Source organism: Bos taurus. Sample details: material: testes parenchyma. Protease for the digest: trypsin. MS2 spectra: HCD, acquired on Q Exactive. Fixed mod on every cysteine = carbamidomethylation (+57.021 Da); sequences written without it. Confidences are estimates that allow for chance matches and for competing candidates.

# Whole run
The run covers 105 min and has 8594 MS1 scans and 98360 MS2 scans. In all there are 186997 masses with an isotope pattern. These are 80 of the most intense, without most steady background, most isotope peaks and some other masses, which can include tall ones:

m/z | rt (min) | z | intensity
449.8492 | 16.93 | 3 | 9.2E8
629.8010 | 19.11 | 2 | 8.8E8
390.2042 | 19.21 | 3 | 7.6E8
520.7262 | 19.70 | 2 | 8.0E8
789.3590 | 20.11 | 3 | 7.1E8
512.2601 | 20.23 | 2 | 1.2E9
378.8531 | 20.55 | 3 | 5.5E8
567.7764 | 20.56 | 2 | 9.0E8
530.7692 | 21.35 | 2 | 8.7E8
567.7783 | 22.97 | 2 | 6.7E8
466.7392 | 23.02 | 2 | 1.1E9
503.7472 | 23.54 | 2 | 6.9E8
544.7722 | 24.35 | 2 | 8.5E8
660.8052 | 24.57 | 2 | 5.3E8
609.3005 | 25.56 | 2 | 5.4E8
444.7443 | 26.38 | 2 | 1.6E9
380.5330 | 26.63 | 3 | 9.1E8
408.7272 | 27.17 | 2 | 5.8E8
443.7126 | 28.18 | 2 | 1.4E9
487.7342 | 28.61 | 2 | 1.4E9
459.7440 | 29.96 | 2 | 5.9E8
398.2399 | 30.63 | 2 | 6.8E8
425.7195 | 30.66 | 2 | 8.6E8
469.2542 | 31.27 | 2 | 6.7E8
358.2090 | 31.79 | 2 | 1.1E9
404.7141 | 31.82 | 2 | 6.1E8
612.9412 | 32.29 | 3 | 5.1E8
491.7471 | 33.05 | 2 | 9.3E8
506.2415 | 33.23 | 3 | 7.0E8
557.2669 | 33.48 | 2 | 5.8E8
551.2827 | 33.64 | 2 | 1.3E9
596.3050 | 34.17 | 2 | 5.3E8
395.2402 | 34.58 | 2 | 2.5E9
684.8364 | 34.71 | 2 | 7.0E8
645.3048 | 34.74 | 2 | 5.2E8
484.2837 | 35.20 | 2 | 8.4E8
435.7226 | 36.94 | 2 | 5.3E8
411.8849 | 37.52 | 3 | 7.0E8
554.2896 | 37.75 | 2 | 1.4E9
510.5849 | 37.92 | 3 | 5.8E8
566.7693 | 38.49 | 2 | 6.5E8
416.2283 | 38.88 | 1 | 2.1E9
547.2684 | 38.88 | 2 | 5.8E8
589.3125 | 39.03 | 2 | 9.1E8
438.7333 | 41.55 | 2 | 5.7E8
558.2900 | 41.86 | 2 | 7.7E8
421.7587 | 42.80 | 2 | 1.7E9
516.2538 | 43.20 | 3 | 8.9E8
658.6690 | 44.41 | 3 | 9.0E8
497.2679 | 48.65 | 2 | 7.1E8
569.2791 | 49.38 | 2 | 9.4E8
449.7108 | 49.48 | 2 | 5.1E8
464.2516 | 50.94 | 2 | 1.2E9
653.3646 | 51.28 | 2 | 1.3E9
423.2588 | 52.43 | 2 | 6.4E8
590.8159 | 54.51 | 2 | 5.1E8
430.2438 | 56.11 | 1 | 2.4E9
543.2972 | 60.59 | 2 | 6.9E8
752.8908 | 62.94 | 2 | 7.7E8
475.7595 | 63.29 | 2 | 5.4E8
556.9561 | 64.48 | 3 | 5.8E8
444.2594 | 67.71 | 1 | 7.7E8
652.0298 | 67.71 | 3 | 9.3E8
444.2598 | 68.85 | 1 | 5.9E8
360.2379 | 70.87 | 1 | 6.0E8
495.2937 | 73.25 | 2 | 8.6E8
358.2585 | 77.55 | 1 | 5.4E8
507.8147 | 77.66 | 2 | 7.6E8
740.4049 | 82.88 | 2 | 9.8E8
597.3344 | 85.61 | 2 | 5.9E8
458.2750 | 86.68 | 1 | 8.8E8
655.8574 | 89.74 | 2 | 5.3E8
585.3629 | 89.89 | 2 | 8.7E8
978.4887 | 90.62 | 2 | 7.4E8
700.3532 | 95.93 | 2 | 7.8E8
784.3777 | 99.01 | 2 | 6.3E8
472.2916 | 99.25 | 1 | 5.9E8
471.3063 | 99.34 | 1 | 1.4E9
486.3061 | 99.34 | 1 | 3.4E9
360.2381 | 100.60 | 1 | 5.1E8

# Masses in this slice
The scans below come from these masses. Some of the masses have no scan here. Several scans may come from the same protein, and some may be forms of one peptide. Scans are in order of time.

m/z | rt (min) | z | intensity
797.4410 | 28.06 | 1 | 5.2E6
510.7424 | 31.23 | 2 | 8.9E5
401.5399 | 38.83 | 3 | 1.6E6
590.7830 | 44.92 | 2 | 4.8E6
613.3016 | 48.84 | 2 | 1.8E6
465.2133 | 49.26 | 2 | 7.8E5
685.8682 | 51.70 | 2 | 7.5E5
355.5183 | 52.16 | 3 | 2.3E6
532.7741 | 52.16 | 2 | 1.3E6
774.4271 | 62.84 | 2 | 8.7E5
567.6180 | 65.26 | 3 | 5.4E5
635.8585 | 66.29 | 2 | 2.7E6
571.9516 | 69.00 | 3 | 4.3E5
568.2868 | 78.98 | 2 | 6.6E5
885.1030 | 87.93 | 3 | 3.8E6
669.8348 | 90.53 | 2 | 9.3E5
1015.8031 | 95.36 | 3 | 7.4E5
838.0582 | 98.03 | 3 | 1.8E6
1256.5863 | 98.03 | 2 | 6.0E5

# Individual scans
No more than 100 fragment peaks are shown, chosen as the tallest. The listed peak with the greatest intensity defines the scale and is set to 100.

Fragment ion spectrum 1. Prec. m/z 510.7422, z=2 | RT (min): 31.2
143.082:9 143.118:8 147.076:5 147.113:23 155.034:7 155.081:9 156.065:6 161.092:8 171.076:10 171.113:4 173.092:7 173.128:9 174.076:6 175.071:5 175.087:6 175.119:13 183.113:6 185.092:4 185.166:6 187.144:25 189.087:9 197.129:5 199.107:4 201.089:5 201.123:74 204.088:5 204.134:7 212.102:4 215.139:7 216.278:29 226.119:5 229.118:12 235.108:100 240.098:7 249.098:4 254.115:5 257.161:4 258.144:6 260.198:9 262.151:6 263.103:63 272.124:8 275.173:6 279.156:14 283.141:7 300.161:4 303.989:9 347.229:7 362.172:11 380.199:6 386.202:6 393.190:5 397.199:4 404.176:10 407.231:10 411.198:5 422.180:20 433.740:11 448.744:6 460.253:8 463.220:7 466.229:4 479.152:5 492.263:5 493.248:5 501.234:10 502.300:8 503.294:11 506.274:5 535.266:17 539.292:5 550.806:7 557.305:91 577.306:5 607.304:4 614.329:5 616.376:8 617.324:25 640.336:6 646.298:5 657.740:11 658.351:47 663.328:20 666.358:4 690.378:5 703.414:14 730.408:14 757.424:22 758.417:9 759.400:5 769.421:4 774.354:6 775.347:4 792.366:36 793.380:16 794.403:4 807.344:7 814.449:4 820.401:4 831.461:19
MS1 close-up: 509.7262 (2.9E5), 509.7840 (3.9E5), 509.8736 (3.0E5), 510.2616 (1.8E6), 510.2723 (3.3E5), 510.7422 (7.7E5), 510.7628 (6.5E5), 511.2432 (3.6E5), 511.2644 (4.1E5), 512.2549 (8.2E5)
Peak identities:
* 175.12 = y1 +R
* 262.15 = y2 +S
* 422.18 = y3 +C
* 535.27 = y4 +I
* 663.33 = y5 +Q
* 792.37 = y6 +E
* 229.12 = b2 +DI
* 646.30 = y5-NH3
* 774.35 = y6-H2O
* 775.35 = y6-NH3
* 201.12 = a2
ID: DIEQICSR - secure, 99%
Apparently also in the isolation window: DFVTPGQQK [z=2] - y1 147.11, b2 263.10, y2 275.17, b3 362.17, y4 460.25, b4 463.22, y5 557.31, y6 658.35, y7 757.42

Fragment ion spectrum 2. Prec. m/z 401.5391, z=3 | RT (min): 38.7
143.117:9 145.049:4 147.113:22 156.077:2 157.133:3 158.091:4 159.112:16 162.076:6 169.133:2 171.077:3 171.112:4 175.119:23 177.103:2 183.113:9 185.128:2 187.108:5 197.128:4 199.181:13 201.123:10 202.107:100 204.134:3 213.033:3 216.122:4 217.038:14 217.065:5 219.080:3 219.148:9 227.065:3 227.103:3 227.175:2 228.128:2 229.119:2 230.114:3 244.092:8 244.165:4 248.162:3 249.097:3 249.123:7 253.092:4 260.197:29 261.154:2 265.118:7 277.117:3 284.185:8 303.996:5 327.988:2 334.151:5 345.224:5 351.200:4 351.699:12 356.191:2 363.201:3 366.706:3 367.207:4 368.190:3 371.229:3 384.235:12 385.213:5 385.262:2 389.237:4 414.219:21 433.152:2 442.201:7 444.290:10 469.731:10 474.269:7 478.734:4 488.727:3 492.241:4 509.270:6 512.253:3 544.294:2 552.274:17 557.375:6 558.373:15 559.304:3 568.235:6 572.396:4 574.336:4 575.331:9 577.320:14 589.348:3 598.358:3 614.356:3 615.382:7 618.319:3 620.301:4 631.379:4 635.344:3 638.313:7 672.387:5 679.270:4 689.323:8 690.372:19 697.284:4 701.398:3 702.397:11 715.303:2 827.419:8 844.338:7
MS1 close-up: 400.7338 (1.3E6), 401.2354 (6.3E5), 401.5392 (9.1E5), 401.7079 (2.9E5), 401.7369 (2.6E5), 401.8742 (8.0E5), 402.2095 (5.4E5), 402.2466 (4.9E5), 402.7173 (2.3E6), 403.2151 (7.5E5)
Peak identities:
* 147.11 = y1 +K
* 260.20 = y2 +L
* 389.24 = y3 +E
* 575.33 = y5 +SV
* 690.37 = y6 +D
* 827.42 = y7 +H
* 414.22 = y7++
* 478.73 = y8++ +E
* 552.27 = y9++ +F
* 715.30 = b6
* 371.23 = y3-H2O
* 469.73 = y8-H2O++
* 697.28 = b6-H2O
* 219.15 = a2
ID: VFEHDSVELK - secure, 99%

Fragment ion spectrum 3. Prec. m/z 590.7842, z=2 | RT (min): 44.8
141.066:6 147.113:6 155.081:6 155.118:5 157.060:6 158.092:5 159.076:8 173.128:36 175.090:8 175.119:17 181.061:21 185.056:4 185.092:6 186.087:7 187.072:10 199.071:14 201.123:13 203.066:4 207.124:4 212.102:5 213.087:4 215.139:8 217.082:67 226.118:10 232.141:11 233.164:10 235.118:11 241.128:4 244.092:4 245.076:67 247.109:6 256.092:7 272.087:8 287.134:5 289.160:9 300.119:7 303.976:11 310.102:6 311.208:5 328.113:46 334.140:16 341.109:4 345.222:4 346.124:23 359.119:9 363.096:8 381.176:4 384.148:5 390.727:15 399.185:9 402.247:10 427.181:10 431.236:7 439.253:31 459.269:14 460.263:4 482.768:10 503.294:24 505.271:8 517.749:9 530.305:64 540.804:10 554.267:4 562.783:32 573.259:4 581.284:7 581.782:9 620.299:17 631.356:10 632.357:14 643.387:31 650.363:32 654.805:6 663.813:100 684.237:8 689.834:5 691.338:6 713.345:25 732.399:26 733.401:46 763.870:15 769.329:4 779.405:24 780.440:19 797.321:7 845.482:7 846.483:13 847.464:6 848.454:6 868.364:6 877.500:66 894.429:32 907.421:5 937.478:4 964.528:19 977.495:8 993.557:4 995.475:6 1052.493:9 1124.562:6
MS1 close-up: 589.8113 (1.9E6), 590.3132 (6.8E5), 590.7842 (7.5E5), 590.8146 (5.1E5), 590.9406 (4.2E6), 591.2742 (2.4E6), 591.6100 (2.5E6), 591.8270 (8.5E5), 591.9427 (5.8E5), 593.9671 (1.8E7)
Peak identities:
* 175.12 = y1 +R
* 289.16 = y2 +N
* 402.25 = y3 +L
* 503.29 = y4 +T
* 650.36 = y5 +F
* 779.41 = y6 +E
* 894.43 = y7 +D
* 995.48 = y8 +T
* 1052.49 = y9 +G
* 186.09 = b3 +GAG
* 287.13 = b4 +T
* 632.36 = y5-H2O
* 517.75 = y9-H2O++
* 384.15 = b5-H2O
* 158.09 = a3
* 581.78 = prec-H2O++
ID: GAGTDEFTLNR - probable, 90%
Apparently also in the isolation window: DETVSDCSPHIANIGR [z=3] - y2 232.14, b2 245.08, y3 345.22, b3 346.12, y4 459.27, y5 530.31, y6 643.39, y8 877.50, y9 964.53, y10 1124.56

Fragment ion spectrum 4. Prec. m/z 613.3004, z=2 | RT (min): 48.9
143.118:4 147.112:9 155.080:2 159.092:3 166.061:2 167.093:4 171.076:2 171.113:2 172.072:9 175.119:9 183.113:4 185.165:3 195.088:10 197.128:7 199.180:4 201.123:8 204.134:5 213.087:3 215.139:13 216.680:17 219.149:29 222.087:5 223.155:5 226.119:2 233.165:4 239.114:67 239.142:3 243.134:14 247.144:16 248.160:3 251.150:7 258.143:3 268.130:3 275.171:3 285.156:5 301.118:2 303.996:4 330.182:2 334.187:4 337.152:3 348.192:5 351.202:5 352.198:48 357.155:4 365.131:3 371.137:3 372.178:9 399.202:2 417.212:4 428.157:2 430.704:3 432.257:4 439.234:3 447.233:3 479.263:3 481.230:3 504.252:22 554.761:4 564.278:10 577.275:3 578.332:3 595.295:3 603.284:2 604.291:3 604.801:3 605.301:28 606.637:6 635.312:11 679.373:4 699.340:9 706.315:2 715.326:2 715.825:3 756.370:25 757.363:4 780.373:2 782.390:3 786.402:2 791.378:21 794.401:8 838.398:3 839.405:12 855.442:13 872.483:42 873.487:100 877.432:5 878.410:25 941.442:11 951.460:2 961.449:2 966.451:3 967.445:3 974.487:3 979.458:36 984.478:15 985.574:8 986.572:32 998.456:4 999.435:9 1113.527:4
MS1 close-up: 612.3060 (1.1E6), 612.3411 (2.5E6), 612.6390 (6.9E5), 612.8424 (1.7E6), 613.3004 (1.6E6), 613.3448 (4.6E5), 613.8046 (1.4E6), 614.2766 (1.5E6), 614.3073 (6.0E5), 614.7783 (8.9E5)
Peak identities:
* 147.11 = y1 +K
* 204.13 = y2 +G
* 351.20 = y3 +F
* 479.26 = y4 +Q
* 578.33 = y5 +V
* 679.37 = y6 +T
* 794.40 = y7 +D
* 941.44 = y8 +M(ox)
* 172.07 = b2 +NG
* 285.16 = b3 +I
* 268.13 = b3-NH3
* 604.29 = prec-H2O++
ID: NGIM(ox)DTVQFGK - probable, 90%

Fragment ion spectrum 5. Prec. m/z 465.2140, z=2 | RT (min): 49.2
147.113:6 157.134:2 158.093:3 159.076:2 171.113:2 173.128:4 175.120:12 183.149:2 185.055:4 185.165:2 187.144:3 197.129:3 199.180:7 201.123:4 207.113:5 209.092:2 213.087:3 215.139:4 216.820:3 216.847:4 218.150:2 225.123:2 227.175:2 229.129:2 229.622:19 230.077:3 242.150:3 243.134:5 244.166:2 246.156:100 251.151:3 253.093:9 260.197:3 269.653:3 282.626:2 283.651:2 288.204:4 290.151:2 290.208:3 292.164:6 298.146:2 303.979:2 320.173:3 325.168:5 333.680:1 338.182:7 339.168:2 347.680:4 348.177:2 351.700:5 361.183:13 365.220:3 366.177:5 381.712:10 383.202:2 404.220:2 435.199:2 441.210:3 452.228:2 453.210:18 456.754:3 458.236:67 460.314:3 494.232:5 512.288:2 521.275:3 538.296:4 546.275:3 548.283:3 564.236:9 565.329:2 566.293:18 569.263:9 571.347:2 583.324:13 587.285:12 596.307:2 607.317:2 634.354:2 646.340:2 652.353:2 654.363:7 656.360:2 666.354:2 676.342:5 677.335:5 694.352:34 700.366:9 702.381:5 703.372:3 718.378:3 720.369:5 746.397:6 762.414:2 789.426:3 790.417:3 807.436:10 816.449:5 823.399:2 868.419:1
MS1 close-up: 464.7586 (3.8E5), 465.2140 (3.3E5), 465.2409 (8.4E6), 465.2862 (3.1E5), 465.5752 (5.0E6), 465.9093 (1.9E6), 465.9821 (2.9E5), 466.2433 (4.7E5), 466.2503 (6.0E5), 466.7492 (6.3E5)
Peak identities:
* 147.11 = y1 +K
* 218.15 = y2 +A
* 365.22 = y3 +F
* 512.29 = y4 +F
* 583.32 = y5 +A
* 292.16 = y5++
* 654.36 = y6 +A
* 201.12 = y2-NH3
* 566.29 = y5-NH3
* 283.65 = y5-NH3++
ID: DCAAFFAK - probable, 90%

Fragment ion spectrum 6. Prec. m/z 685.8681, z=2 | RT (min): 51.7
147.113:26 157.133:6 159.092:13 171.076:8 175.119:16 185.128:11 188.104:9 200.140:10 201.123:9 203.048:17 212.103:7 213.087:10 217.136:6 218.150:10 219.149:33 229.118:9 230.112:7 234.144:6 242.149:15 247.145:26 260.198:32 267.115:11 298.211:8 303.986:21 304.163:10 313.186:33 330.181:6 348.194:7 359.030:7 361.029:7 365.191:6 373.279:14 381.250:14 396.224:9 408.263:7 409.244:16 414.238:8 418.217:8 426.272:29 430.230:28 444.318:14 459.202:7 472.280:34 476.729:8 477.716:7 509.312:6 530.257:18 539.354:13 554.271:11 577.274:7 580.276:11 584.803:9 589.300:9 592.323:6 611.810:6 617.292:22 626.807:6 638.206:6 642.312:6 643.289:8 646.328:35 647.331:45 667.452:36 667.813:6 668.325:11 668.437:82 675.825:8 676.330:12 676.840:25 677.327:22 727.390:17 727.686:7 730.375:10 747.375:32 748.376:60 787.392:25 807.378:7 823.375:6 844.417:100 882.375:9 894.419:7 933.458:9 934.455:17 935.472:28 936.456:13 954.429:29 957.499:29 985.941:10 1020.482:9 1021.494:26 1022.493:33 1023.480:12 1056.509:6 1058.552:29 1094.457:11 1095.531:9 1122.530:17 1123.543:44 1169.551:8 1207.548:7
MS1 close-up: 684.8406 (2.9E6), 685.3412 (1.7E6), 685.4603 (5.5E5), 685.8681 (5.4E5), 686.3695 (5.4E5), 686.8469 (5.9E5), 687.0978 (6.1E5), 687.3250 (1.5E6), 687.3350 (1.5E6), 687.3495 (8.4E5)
Peak identities:
* 175.12 = y1 +R
* 304.16 = y2 +E
* 530.26 = y4 +PE
* 617.29 = y5 +S
* 730.38 = y6 +L
* 787.39 = y7 +G
* 844.42 = y8 +G
* 957.50 = y9 +L
* 1058.55 = y10 +T
* 185.13 = b2 +LA
* 313.19 = b3 +Q
* 414.24 = b4 +T
* 584.80 = y11-H2O++
* 396.22 = b4-H2O
* 509.31 = b5-H2O
* 157.13 = a2
ID: LAQTLGGLSPEER - secure, 99%
Apparently also in the isolation window: VFTSWTGGGAAASR [z=2] - b2 247.15, b3 348.19, y8 646.33, y9 747.38, y10 933.46, y11 1020.48

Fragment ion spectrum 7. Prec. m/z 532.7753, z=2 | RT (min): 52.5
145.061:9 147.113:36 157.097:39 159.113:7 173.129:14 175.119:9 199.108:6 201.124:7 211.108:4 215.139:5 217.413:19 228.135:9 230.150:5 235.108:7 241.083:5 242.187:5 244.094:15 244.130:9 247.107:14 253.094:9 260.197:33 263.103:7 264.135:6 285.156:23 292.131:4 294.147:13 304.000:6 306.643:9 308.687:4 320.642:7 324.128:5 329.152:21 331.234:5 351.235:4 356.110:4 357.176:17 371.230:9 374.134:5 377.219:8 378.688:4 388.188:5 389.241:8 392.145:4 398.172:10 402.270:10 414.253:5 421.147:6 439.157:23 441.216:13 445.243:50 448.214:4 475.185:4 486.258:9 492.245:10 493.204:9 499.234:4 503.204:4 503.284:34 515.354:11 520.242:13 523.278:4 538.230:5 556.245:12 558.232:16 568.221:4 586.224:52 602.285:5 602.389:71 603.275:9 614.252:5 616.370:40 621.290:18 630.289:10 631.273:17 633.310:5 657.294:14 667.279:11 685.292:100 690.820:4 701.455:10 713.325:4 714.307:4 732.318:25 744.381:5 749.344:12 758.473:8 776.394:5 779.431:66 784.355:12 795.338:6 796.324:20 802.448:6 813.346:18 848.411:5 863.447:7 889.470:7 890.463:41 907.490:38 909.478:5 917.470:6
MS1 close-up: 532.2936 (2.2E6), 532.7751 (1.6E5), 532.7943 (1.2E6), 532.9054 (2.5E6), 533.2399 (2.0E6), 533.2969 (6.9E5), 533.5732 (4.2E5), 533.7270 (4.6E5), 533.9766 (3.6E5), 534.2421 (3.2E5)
Peak identities:
* 147.11 = y1 +K
* 260.20 = y2 +L
* 802.45 = y6
* 917.47 = y7 +D
* 263.10 = b2 +FD
* 392.15 = b3 +E
* 242.19 = y2-H2O
* 374.13 = b3-H2O
* 235.11 = a2
ID: FDELYHLK - probable, 90%
Apparently also in the isolation window: GVQYLNEIK [z=2] - b2 157.10, b3 285.16, y3 389.24, y4 503.28, y5 616.37, y6 779.43, y7 907.49

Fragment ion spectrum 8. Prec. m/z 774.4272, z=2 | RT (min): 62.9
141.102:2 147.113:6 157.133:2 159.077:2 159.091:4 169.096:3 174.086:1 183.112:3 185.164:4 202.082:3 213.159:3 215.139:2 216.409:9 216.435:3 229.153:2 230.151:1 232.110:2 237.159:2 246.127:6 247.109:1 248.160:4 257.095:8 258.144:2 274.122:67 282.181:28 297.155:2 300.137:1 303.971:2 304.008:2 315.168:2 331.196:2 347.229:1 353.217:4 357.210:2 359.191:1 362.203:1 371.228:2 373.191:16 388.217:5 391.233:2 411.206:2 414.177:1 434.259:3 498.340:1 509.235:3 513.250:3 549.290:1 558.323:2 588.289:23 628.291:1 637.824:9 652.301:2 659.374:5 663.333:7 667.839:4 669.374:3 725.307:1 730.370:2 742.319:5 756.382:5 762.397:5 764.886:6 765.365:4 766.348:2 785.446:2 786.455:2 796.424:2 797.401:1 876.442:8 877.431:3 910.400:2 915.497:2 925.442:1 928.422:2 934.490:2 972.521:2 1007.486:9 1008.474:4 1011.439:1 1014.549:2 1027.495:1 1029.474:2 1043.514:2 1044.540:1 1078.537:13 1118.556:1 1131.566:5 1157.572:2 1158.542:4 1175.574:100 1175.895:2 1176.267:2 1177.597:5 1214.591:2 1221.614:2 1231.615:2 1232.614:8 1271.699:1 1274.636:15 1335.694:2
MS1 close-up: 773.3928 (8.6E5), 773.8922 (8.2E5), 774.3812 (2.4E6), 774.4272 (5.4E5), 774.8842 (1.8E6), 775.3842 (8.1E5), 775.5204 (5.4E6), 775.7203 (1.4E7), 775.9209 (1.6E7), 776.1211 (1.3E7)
Peak identities:
* 147.11 = y1 +K
* 362.20 = y3 +SQ
* 509.24 = y4 +M(ox)
* 934.49 = y8
* 1078.54 = y10 +GS
* 1335.69 = y13 +SAV
* 213.16 = b2 +VL
* 371.23 = b4 +SA
* 258.14 = y2-NH3
* 558.32 = y5-CH4SO
* 1014.55 = y10-CH4SO
* 1231.62 = y12-NH3
* 1271.70 = y13-CH4SO
* 282.18 = b3-H2O
* 353.22 = b4-H2O
* 796.42 = b9-NH3
* 185.16 = a2
ID: VLSAVGSAQLLM(ox)SQK - probable, 90%
Apparently also in the isolation window: LCVPAMNVNDSVTK [z=2] - y2 248.16, b2 274.12, y3 347.23, b3 373.19, y4 434.26, y5 549.29, y6 663.33, y7 762.40, y8 876.44, y9 1007.49, y11 1175.57, y12 1274.64

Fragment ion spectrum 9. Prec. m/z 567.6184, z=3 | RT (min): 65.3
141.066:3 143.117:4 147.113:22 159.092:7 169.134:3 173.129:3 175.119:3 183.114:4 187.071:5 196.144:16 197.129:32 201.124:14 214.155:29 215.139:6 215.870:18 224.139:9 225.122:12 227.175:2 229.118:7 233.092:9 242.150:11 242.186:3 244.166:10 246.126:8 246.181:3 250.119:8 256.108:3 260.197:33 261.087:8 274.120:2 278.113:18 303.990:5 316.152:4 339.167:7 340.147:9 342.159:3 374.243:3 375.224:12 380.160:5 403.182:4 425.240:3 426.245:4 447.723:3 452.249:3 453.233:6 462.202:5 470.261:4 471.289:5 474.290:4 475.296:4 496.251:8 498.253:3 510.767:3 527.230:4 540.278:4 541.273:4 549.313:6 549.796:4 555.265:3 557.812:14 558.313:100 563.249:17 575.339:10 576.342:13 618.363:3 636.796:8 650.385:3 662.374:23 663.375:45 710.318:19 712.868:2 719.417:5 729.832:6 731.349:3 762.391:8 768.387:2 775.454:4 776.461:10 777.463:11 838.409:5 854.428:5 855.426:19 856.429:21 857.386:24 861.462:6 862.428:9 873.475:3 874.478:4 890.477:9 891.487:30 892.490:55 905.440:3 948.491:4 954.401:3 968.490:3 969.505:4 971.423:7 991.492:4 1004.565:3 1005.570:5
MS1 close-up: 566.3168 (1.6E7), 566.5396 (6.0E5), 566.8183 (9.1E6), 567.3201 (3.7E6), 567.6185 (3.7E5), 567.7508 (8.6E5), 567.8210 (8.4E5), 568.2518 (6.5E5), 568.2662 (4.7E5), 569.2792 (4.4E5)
Peak identities:
* 175.12 = y1 +R
* 447.72 = y8++
* 991.49 = y9 +P
* 496.25 = y9++
* 278.11 = b2 +NY
* 261.09 = b2-NH3
* 250.12 = a2
ID: NYSVVFPHDEPLAGR - probable, 90%
Apparently also in the isolation window: QIDLSTVDLK [z=2] - y1 147.11, b2 242.15, y2 260.20, y3 375.22, b4 470.26, y4 474.29, y5 575.34, y6 662.37, y7 775.45, y8 890.48

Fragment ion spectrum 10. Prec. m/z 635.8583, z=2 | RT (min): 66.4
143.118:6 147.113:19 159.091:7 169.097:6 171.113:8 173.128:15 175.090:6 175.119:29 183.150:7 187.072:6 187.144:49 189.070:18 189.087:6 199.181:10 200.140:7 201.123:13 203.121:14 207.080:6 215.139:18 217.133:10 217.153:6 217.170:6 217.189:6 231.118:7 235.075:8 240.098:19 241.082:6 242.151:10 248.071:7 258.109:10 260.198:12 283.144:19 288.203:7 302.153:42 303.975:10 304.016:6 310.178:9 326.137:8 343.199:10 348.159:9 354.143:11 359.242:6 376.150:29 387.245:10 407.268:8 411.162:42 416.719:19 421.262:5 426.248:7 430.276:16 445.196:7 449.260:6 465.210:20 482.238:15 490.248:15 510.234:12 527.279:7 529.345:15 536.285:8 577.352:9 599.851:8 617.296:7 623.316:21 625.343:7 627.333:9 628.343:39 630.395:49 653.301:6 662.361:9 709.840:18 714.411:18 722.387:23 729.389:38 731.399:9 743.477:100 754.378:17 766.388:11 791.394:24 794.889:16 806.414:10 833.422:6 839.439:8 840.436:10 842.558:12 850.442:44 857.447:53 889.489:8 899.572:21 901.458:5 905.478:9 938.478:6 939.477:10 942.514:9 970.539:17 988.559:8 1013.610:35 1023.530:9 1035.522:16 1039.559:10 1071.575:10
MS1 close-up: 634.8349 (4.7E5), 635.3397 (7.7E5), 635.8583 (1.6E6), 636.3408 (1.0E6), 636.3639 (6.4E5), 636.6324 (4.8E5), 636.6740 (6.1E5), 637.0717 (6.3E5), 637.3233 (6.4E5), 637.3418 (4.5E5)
Peak identities:
* 175.12 = y1 +R
* 288.20 = y2 +L
* 359.24 = y3 +A
* 430.28 = y4 +A
* 529.35 = y5 +V
* 630.40 = y6 +T
* 743.48 = y7 +L
* 842.56 = y8 +V
* 899.57 = y9 +G
* 1013.61 = y10 +N
* 258.11 = b2 +EQ
* 240.10 = b2-H2O
* 241.08 = b2-NH3
* 354.14 = b3-H2O
* 411.16 = b4-H2O
* 510.23 = b5-H2O
* 623.32 = b6-H2O
* 242.15 = int(VAA)
* 343.20 = int(TVAA)
ID: EQNGVLTVAALR - secure, 99%

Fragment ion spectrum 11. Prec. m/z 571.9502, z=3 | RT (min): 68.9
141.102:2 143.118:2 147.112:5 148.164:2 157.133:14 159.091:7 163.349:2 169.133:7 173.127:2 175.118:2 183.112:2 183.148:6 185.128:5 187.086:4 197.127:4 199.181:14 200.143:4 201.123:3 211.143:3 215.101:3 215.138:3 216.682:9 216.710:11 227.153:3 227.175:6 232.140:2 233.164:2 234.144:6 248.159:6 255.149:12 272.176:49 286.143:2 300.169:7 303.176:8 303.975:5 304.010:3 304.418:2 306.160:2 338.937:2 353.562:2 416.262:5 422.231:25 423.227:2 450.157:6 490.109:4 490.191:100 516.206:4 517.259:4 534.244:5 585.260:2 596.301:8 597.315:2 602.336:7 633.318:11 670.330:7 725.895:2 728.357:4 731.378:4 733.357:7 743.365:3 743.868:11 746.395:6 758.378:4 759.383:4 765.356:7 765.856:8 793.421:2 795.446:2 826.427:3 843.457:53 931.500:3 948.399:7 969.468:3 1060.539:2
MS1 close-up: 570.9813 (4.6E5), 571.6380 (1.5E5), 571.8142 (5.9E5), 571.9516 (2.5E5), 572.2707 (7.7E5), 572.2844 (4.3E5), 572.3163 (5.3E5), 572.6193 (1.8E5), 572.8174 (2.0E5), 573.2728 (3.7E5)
Peak identities:
* 175.12 = y1 +R
* 232.14 = y2 +G
* 303.18 = y3 +A
* 416.26 = y4 +L
* 602.34 = y5 +W
* 731.38 = y6 +E
* 931.50 = y8 +SL
* 1060.54 = y9 +E
* 765.36 = y13++
* 185.13 = b2 +AL
* 733.36 = b13-NH3++
* 157.13 = a2
* 159.09 = imm. W
* 765.86 = y13++ 13C
ID: ALANM(ox)HESLEWLAGR - probable, 90%

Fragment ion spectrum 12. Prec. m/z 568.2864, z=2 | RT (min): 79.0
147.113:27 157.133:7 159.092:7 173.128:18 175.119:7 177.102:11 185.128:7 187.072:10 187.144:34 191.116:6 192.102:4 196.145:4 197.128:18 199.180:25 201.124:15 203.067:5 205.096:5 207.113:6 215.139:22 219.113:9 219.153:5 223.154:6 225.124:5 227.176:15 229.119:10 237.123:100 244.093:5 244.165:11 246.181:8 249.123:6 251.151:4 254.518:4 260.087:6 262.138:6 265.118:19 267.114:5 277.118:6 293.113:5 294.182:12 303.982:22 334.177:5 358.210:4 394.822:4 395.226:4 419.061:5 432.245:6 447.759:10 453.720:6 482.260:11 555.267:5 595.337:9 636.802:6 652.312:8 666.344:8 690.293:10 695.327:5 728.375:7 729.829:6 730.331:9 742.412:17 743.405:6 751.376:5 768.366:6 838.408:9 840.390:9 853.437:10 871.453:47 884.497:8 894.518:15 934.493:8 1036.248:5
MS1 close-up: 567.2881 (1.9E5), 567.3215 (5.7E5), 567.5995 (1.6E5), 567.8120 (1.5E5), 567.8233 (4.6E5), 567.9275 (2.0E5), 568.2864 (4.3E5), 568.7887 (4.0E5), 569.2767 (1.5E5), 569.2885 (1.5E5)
Peak identities:
* 147.11 = y1 +K
* 294.18 = y2 +F
* 395.23 = y3 +T
* 482.26 = y4 +S
* 595.34 = y5 +L
* 742.41 = y6 +F
* 871.45 = y7 +E
* 265.12 = b2 +TY
* 853.44 = y7-H2O
* 237.12 = a2
ID: TYEFLSTFK - secure, 99%

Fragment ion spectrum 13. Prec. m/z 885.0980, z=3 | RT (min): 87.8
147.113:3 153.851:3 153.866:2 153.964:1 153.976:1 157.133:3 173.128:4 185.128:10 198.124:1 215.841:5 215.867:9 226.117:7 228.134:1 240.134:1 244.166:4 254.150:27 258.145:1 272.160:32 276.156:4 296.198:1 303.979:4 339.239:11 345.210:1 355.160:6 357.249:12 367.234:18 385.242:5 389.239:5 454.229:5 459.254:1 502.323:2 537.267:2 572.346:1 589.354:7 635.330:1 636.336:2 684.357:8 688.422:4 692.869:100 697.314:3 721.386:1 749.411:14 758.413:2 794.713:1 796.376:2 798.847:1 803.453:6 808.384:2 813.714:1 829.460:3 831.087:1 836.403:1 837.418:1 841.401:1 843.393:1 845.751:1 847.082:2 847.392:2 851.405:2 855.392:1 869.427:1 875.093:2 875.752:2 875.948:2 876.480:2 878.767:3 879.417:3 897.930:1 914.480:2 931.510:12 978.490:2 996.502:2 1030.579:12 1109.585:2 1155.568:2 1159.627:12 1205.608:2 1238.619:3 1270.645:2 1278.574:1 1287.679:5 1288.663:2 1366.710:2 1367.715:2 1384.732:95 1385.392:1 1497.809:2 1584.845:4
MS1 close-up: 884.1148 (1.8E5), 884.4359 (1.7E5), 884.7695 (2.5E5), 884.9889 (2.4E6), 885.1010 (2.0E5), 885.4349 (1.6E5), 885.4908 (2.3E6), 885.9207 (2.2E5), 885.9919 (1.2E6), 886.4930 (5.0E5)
Peak identities: none
ID: none found

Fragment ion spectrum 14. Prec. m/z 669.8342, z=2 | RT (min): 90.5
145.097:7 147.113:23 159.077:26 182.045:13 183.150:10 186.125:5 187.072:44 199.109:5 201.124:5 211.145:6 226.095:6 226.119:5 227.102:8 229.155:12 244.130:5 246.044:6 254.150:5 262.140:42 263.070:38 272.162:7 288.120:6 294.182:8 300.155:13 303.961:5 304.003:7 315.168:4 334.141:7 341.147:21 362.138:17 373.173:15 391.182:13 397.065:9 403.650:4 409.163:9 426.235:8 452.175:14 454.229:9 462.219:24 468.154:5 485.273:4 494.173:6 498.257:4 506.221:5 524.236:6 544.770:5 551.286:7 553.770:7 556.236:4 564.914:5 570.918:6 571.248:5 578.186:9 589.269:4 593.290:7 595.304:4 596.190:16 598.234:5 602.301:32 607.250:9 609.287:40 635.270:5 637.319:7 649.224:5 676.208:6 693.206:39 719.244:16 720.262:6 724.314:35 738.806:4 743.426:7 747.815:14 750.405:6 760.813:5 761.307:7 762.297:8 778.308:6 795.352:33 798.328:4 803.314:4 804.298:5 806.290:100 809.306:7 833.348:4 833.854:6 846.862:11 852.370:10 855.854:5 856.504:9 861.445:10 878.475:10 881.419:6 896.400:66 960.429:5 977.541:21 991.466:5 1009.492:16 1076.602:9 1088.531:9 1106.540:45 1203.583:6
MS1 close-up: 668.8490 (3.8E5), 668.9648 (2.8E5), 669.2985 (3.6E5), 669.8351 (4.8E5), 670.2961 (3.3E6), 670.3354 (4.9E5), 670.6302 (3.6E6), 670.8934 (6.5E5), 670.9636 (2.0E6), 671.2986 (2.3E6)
Peak identities:
* 147.11 = y1 +K
* 294.18 = y2 +F
* 524.24 = y4 +DD
* 637.32 = y5 +I
* 750.41 = y6 +L
* 977.54 = y8 +VQ
* 1076.60 = y9 +V
* 263.07 = b2 +DM(ox)
* 362.14 = b3 +V
* 589.27 = b5 +VQ
* 506.22 = y4-H2O
* 861.45 = y7-NH3
* 334.14 = a3
ID: DM(ox)VVQLIDDFK - probable, 90%

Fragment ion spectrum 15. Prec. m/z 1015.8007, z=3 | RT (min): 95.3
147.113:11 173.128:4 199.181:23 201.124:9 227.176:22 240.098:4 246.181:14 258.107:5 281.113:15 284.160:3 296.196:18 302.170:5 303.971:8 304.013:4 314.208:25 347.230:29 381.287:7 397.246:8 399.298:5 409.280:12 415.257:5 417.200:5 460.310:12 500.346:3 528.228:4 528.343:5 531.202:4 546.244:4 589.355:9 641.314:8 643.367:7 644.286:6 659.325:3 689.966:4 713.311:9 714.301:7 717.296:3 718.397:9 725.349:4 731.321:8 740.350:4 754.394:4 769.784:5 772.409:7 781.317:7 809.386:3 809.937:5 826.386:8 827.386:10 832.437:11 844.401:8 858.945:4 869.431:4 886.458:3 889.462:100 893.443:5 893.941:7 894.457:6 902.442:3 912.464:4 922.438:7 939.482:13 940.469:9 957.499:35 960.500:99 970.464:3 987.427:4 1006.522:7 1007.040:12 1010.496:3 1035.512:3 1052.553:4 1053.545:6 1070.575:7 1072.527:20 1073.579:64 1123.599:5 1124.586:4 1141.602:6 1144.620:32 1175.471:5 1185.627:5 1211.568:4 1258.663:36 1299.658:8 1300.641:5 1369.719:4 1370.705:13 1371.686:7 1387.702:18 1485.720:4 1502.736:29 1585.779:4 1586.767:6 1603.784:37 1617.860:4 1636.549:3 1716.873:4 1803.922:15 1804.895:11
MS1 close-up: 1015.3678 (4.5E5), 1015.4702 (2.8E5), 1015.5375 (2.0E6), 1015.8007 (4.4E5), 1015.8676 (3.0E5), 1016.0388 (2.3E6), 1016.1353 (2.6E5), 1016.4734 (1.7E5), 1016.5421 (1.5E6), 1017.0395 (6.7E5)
Peak identities:
* 147.11 = y1 +K
* 957.50 = y8
* 1072.53 = y9 +D
* 1185.63 = y10 +I
* 1299.66 = y11 +N
* 1370.71 = y12 +A
* 717.30 = b6
* 1175.47 = b10
* 781.32 = b13++ +EQE
* 939.48 = y8-H2O
* 940.47 = y8-NH3
ID: ENTEKDEDDVEQELANIDPTWIESPK via the M+1 peak - favoured, 70%; else another sequence or form - outside chance, 30%

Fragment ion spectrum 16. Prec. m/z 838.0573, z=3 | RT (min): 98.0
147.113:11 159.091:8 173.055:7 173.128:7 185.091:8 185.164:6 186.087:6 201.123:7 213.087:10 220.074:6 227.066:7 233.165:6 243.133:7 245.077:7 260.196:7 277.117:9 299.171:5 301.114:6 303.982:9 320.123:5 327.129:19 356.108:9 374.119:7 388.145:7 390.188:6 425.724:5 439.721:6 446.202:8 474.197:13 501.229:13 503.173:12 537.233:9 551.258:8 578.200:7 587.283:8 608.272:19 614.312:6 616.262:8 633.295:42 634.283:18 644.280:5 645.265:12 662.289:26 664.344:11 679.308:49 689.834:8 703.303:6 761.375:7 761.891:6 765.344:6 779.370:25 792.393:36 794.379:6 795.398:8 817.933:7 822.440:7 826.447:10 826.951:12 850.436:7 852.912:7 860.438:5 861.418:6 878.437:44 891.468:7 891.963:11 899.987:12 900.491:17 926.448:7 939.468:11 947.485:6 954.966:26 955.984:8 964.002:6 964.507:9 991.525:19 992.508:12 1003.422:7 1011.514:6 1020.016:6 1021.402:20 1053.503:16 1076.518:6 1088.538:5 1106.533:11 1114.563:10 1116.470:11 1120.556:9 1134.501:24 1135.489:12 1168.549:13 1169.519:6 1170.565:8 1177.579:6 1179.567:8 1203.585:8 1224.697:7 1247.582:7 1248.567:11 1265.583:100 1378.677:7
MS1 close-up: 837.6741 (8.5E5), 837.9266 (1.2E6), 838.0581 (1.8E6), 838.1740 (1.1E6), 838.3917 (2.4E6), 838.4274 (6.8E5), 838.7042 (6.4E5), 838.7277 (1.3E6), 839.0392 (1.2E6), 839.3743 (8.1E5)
Peak identities:
* 147.11 = y1 +K
* 537.23 = y4 +CTE
* 608.27 = y5 +A
* 679.31 = y6 +A
* 792.39 = y7 +I
* 939.47 = y8 +F
* 1053.50 = y9 +N
* 1265.58 = y11 +PD
* 633.30 = y11++
* 1378.68 = y12 +L
* 689.83 = y12++
* 245.08 = b2 +ED
* 374.12 = b3 +E
* 1021.40 = b9
* 1134.50 = b10 +L
* 1247.58 = b11 +L
* 662.29 = y6-NH3
* 1248.57 = y11-NH3
* 227.07 = b2-H2O
* 356.11 = b3-H2O
* 503.17 = b4-H2O
* 616.26 = b5-H2O
* 703.30 = b6-H2O
* 1116.47 = b10-H2O
* 173.06 = int(DG)
* 173.13 = int(LS-CO)
* 185.09 = int(PD-CO)
* 186.09 = int(GQ)
* 201.12 = int(LS)
* 213.09 = int(PD)
* 277.12 = int(EF)
* 299.17 = int(GQL)
* 301.11 = int(DGQ)
* 327.13 = int(PDN)
* 388.15 = int(SDGQ)
* 474.20 = int(PDNF)
* 587.28 = int(PDNFI)
ID: EDEFLSDGQLLPDNFIAACTEK - secure, 99%

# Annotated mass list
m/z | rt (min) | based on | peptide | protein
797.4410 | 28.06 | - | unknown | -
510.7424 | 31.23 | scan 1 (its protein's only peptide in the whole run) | DIEQICSR | XPNPEP3 (rests on one peptide)
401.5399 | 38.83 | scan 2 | VFEHDSVELK | ESD
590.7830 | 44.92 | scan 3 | GAGTDEFTLNR | ANXA3
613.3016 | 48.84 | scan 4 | NGIM(ox)DTVQFGK | APOL
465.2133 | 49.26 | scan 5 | DCAAFFAK | EXOC4
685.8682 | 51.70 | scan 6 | LAQTLGGLSPEER | GIMAP1
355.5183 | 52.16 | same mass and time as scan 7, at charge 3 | FDELYHLK | DLGAP4
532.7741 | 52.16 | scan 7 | FDELYHLK | DLGAP4
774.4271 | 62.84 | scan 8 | VLSAVGSAQLLM(ox)SQK | DLGAP4
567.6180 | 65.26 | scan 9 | NYSVVFPHDEPLAGR | SARDH
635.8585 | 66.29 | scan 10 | EQNGVLTVAALR | OTUD6B
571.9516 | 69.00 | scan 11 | ALANM(ox)HESLEWLAGR | EXOC4
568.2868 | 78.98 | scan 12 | TYEFLSTFK | SERPINB9
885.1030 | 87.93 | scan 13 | unknown | -
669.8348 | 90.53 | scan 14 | DM(ox)VVQLIDDFK | SRPK2
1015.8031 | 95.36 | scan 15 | ENTEKDEDDVEQELANIDPTWIESPK via the M+1 peak (uncertain) | SRPK2, if the peptide is right
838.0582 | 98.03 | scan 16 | EDEFLSDGQLLPDNFIAACTEK | ESD
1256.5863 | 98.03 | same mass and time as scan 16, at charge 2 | EDEFLSDGQLLPDNFIAACTEK | ESD

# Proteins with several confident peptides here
- Scans 2 and 16: 2 peptides of S-formylglutathione hydrolase (ESD, Q08E20). These scans cover residues 18-27 and 225-246 of its 282 residues.
- Scans 5 and 11: 2 peptides of Exocyst complex component Sec8 (EXOC4, A6QLD1). These scans cover residues 425-432 and 710-724 of its 975 residues.
- Scans 7 and 8: 2 peptides of DLG associated protein 4 (DLGAP4, A0A3Q1NE17). These scans cover residues 842-856 and 899-906 of its 992 residues.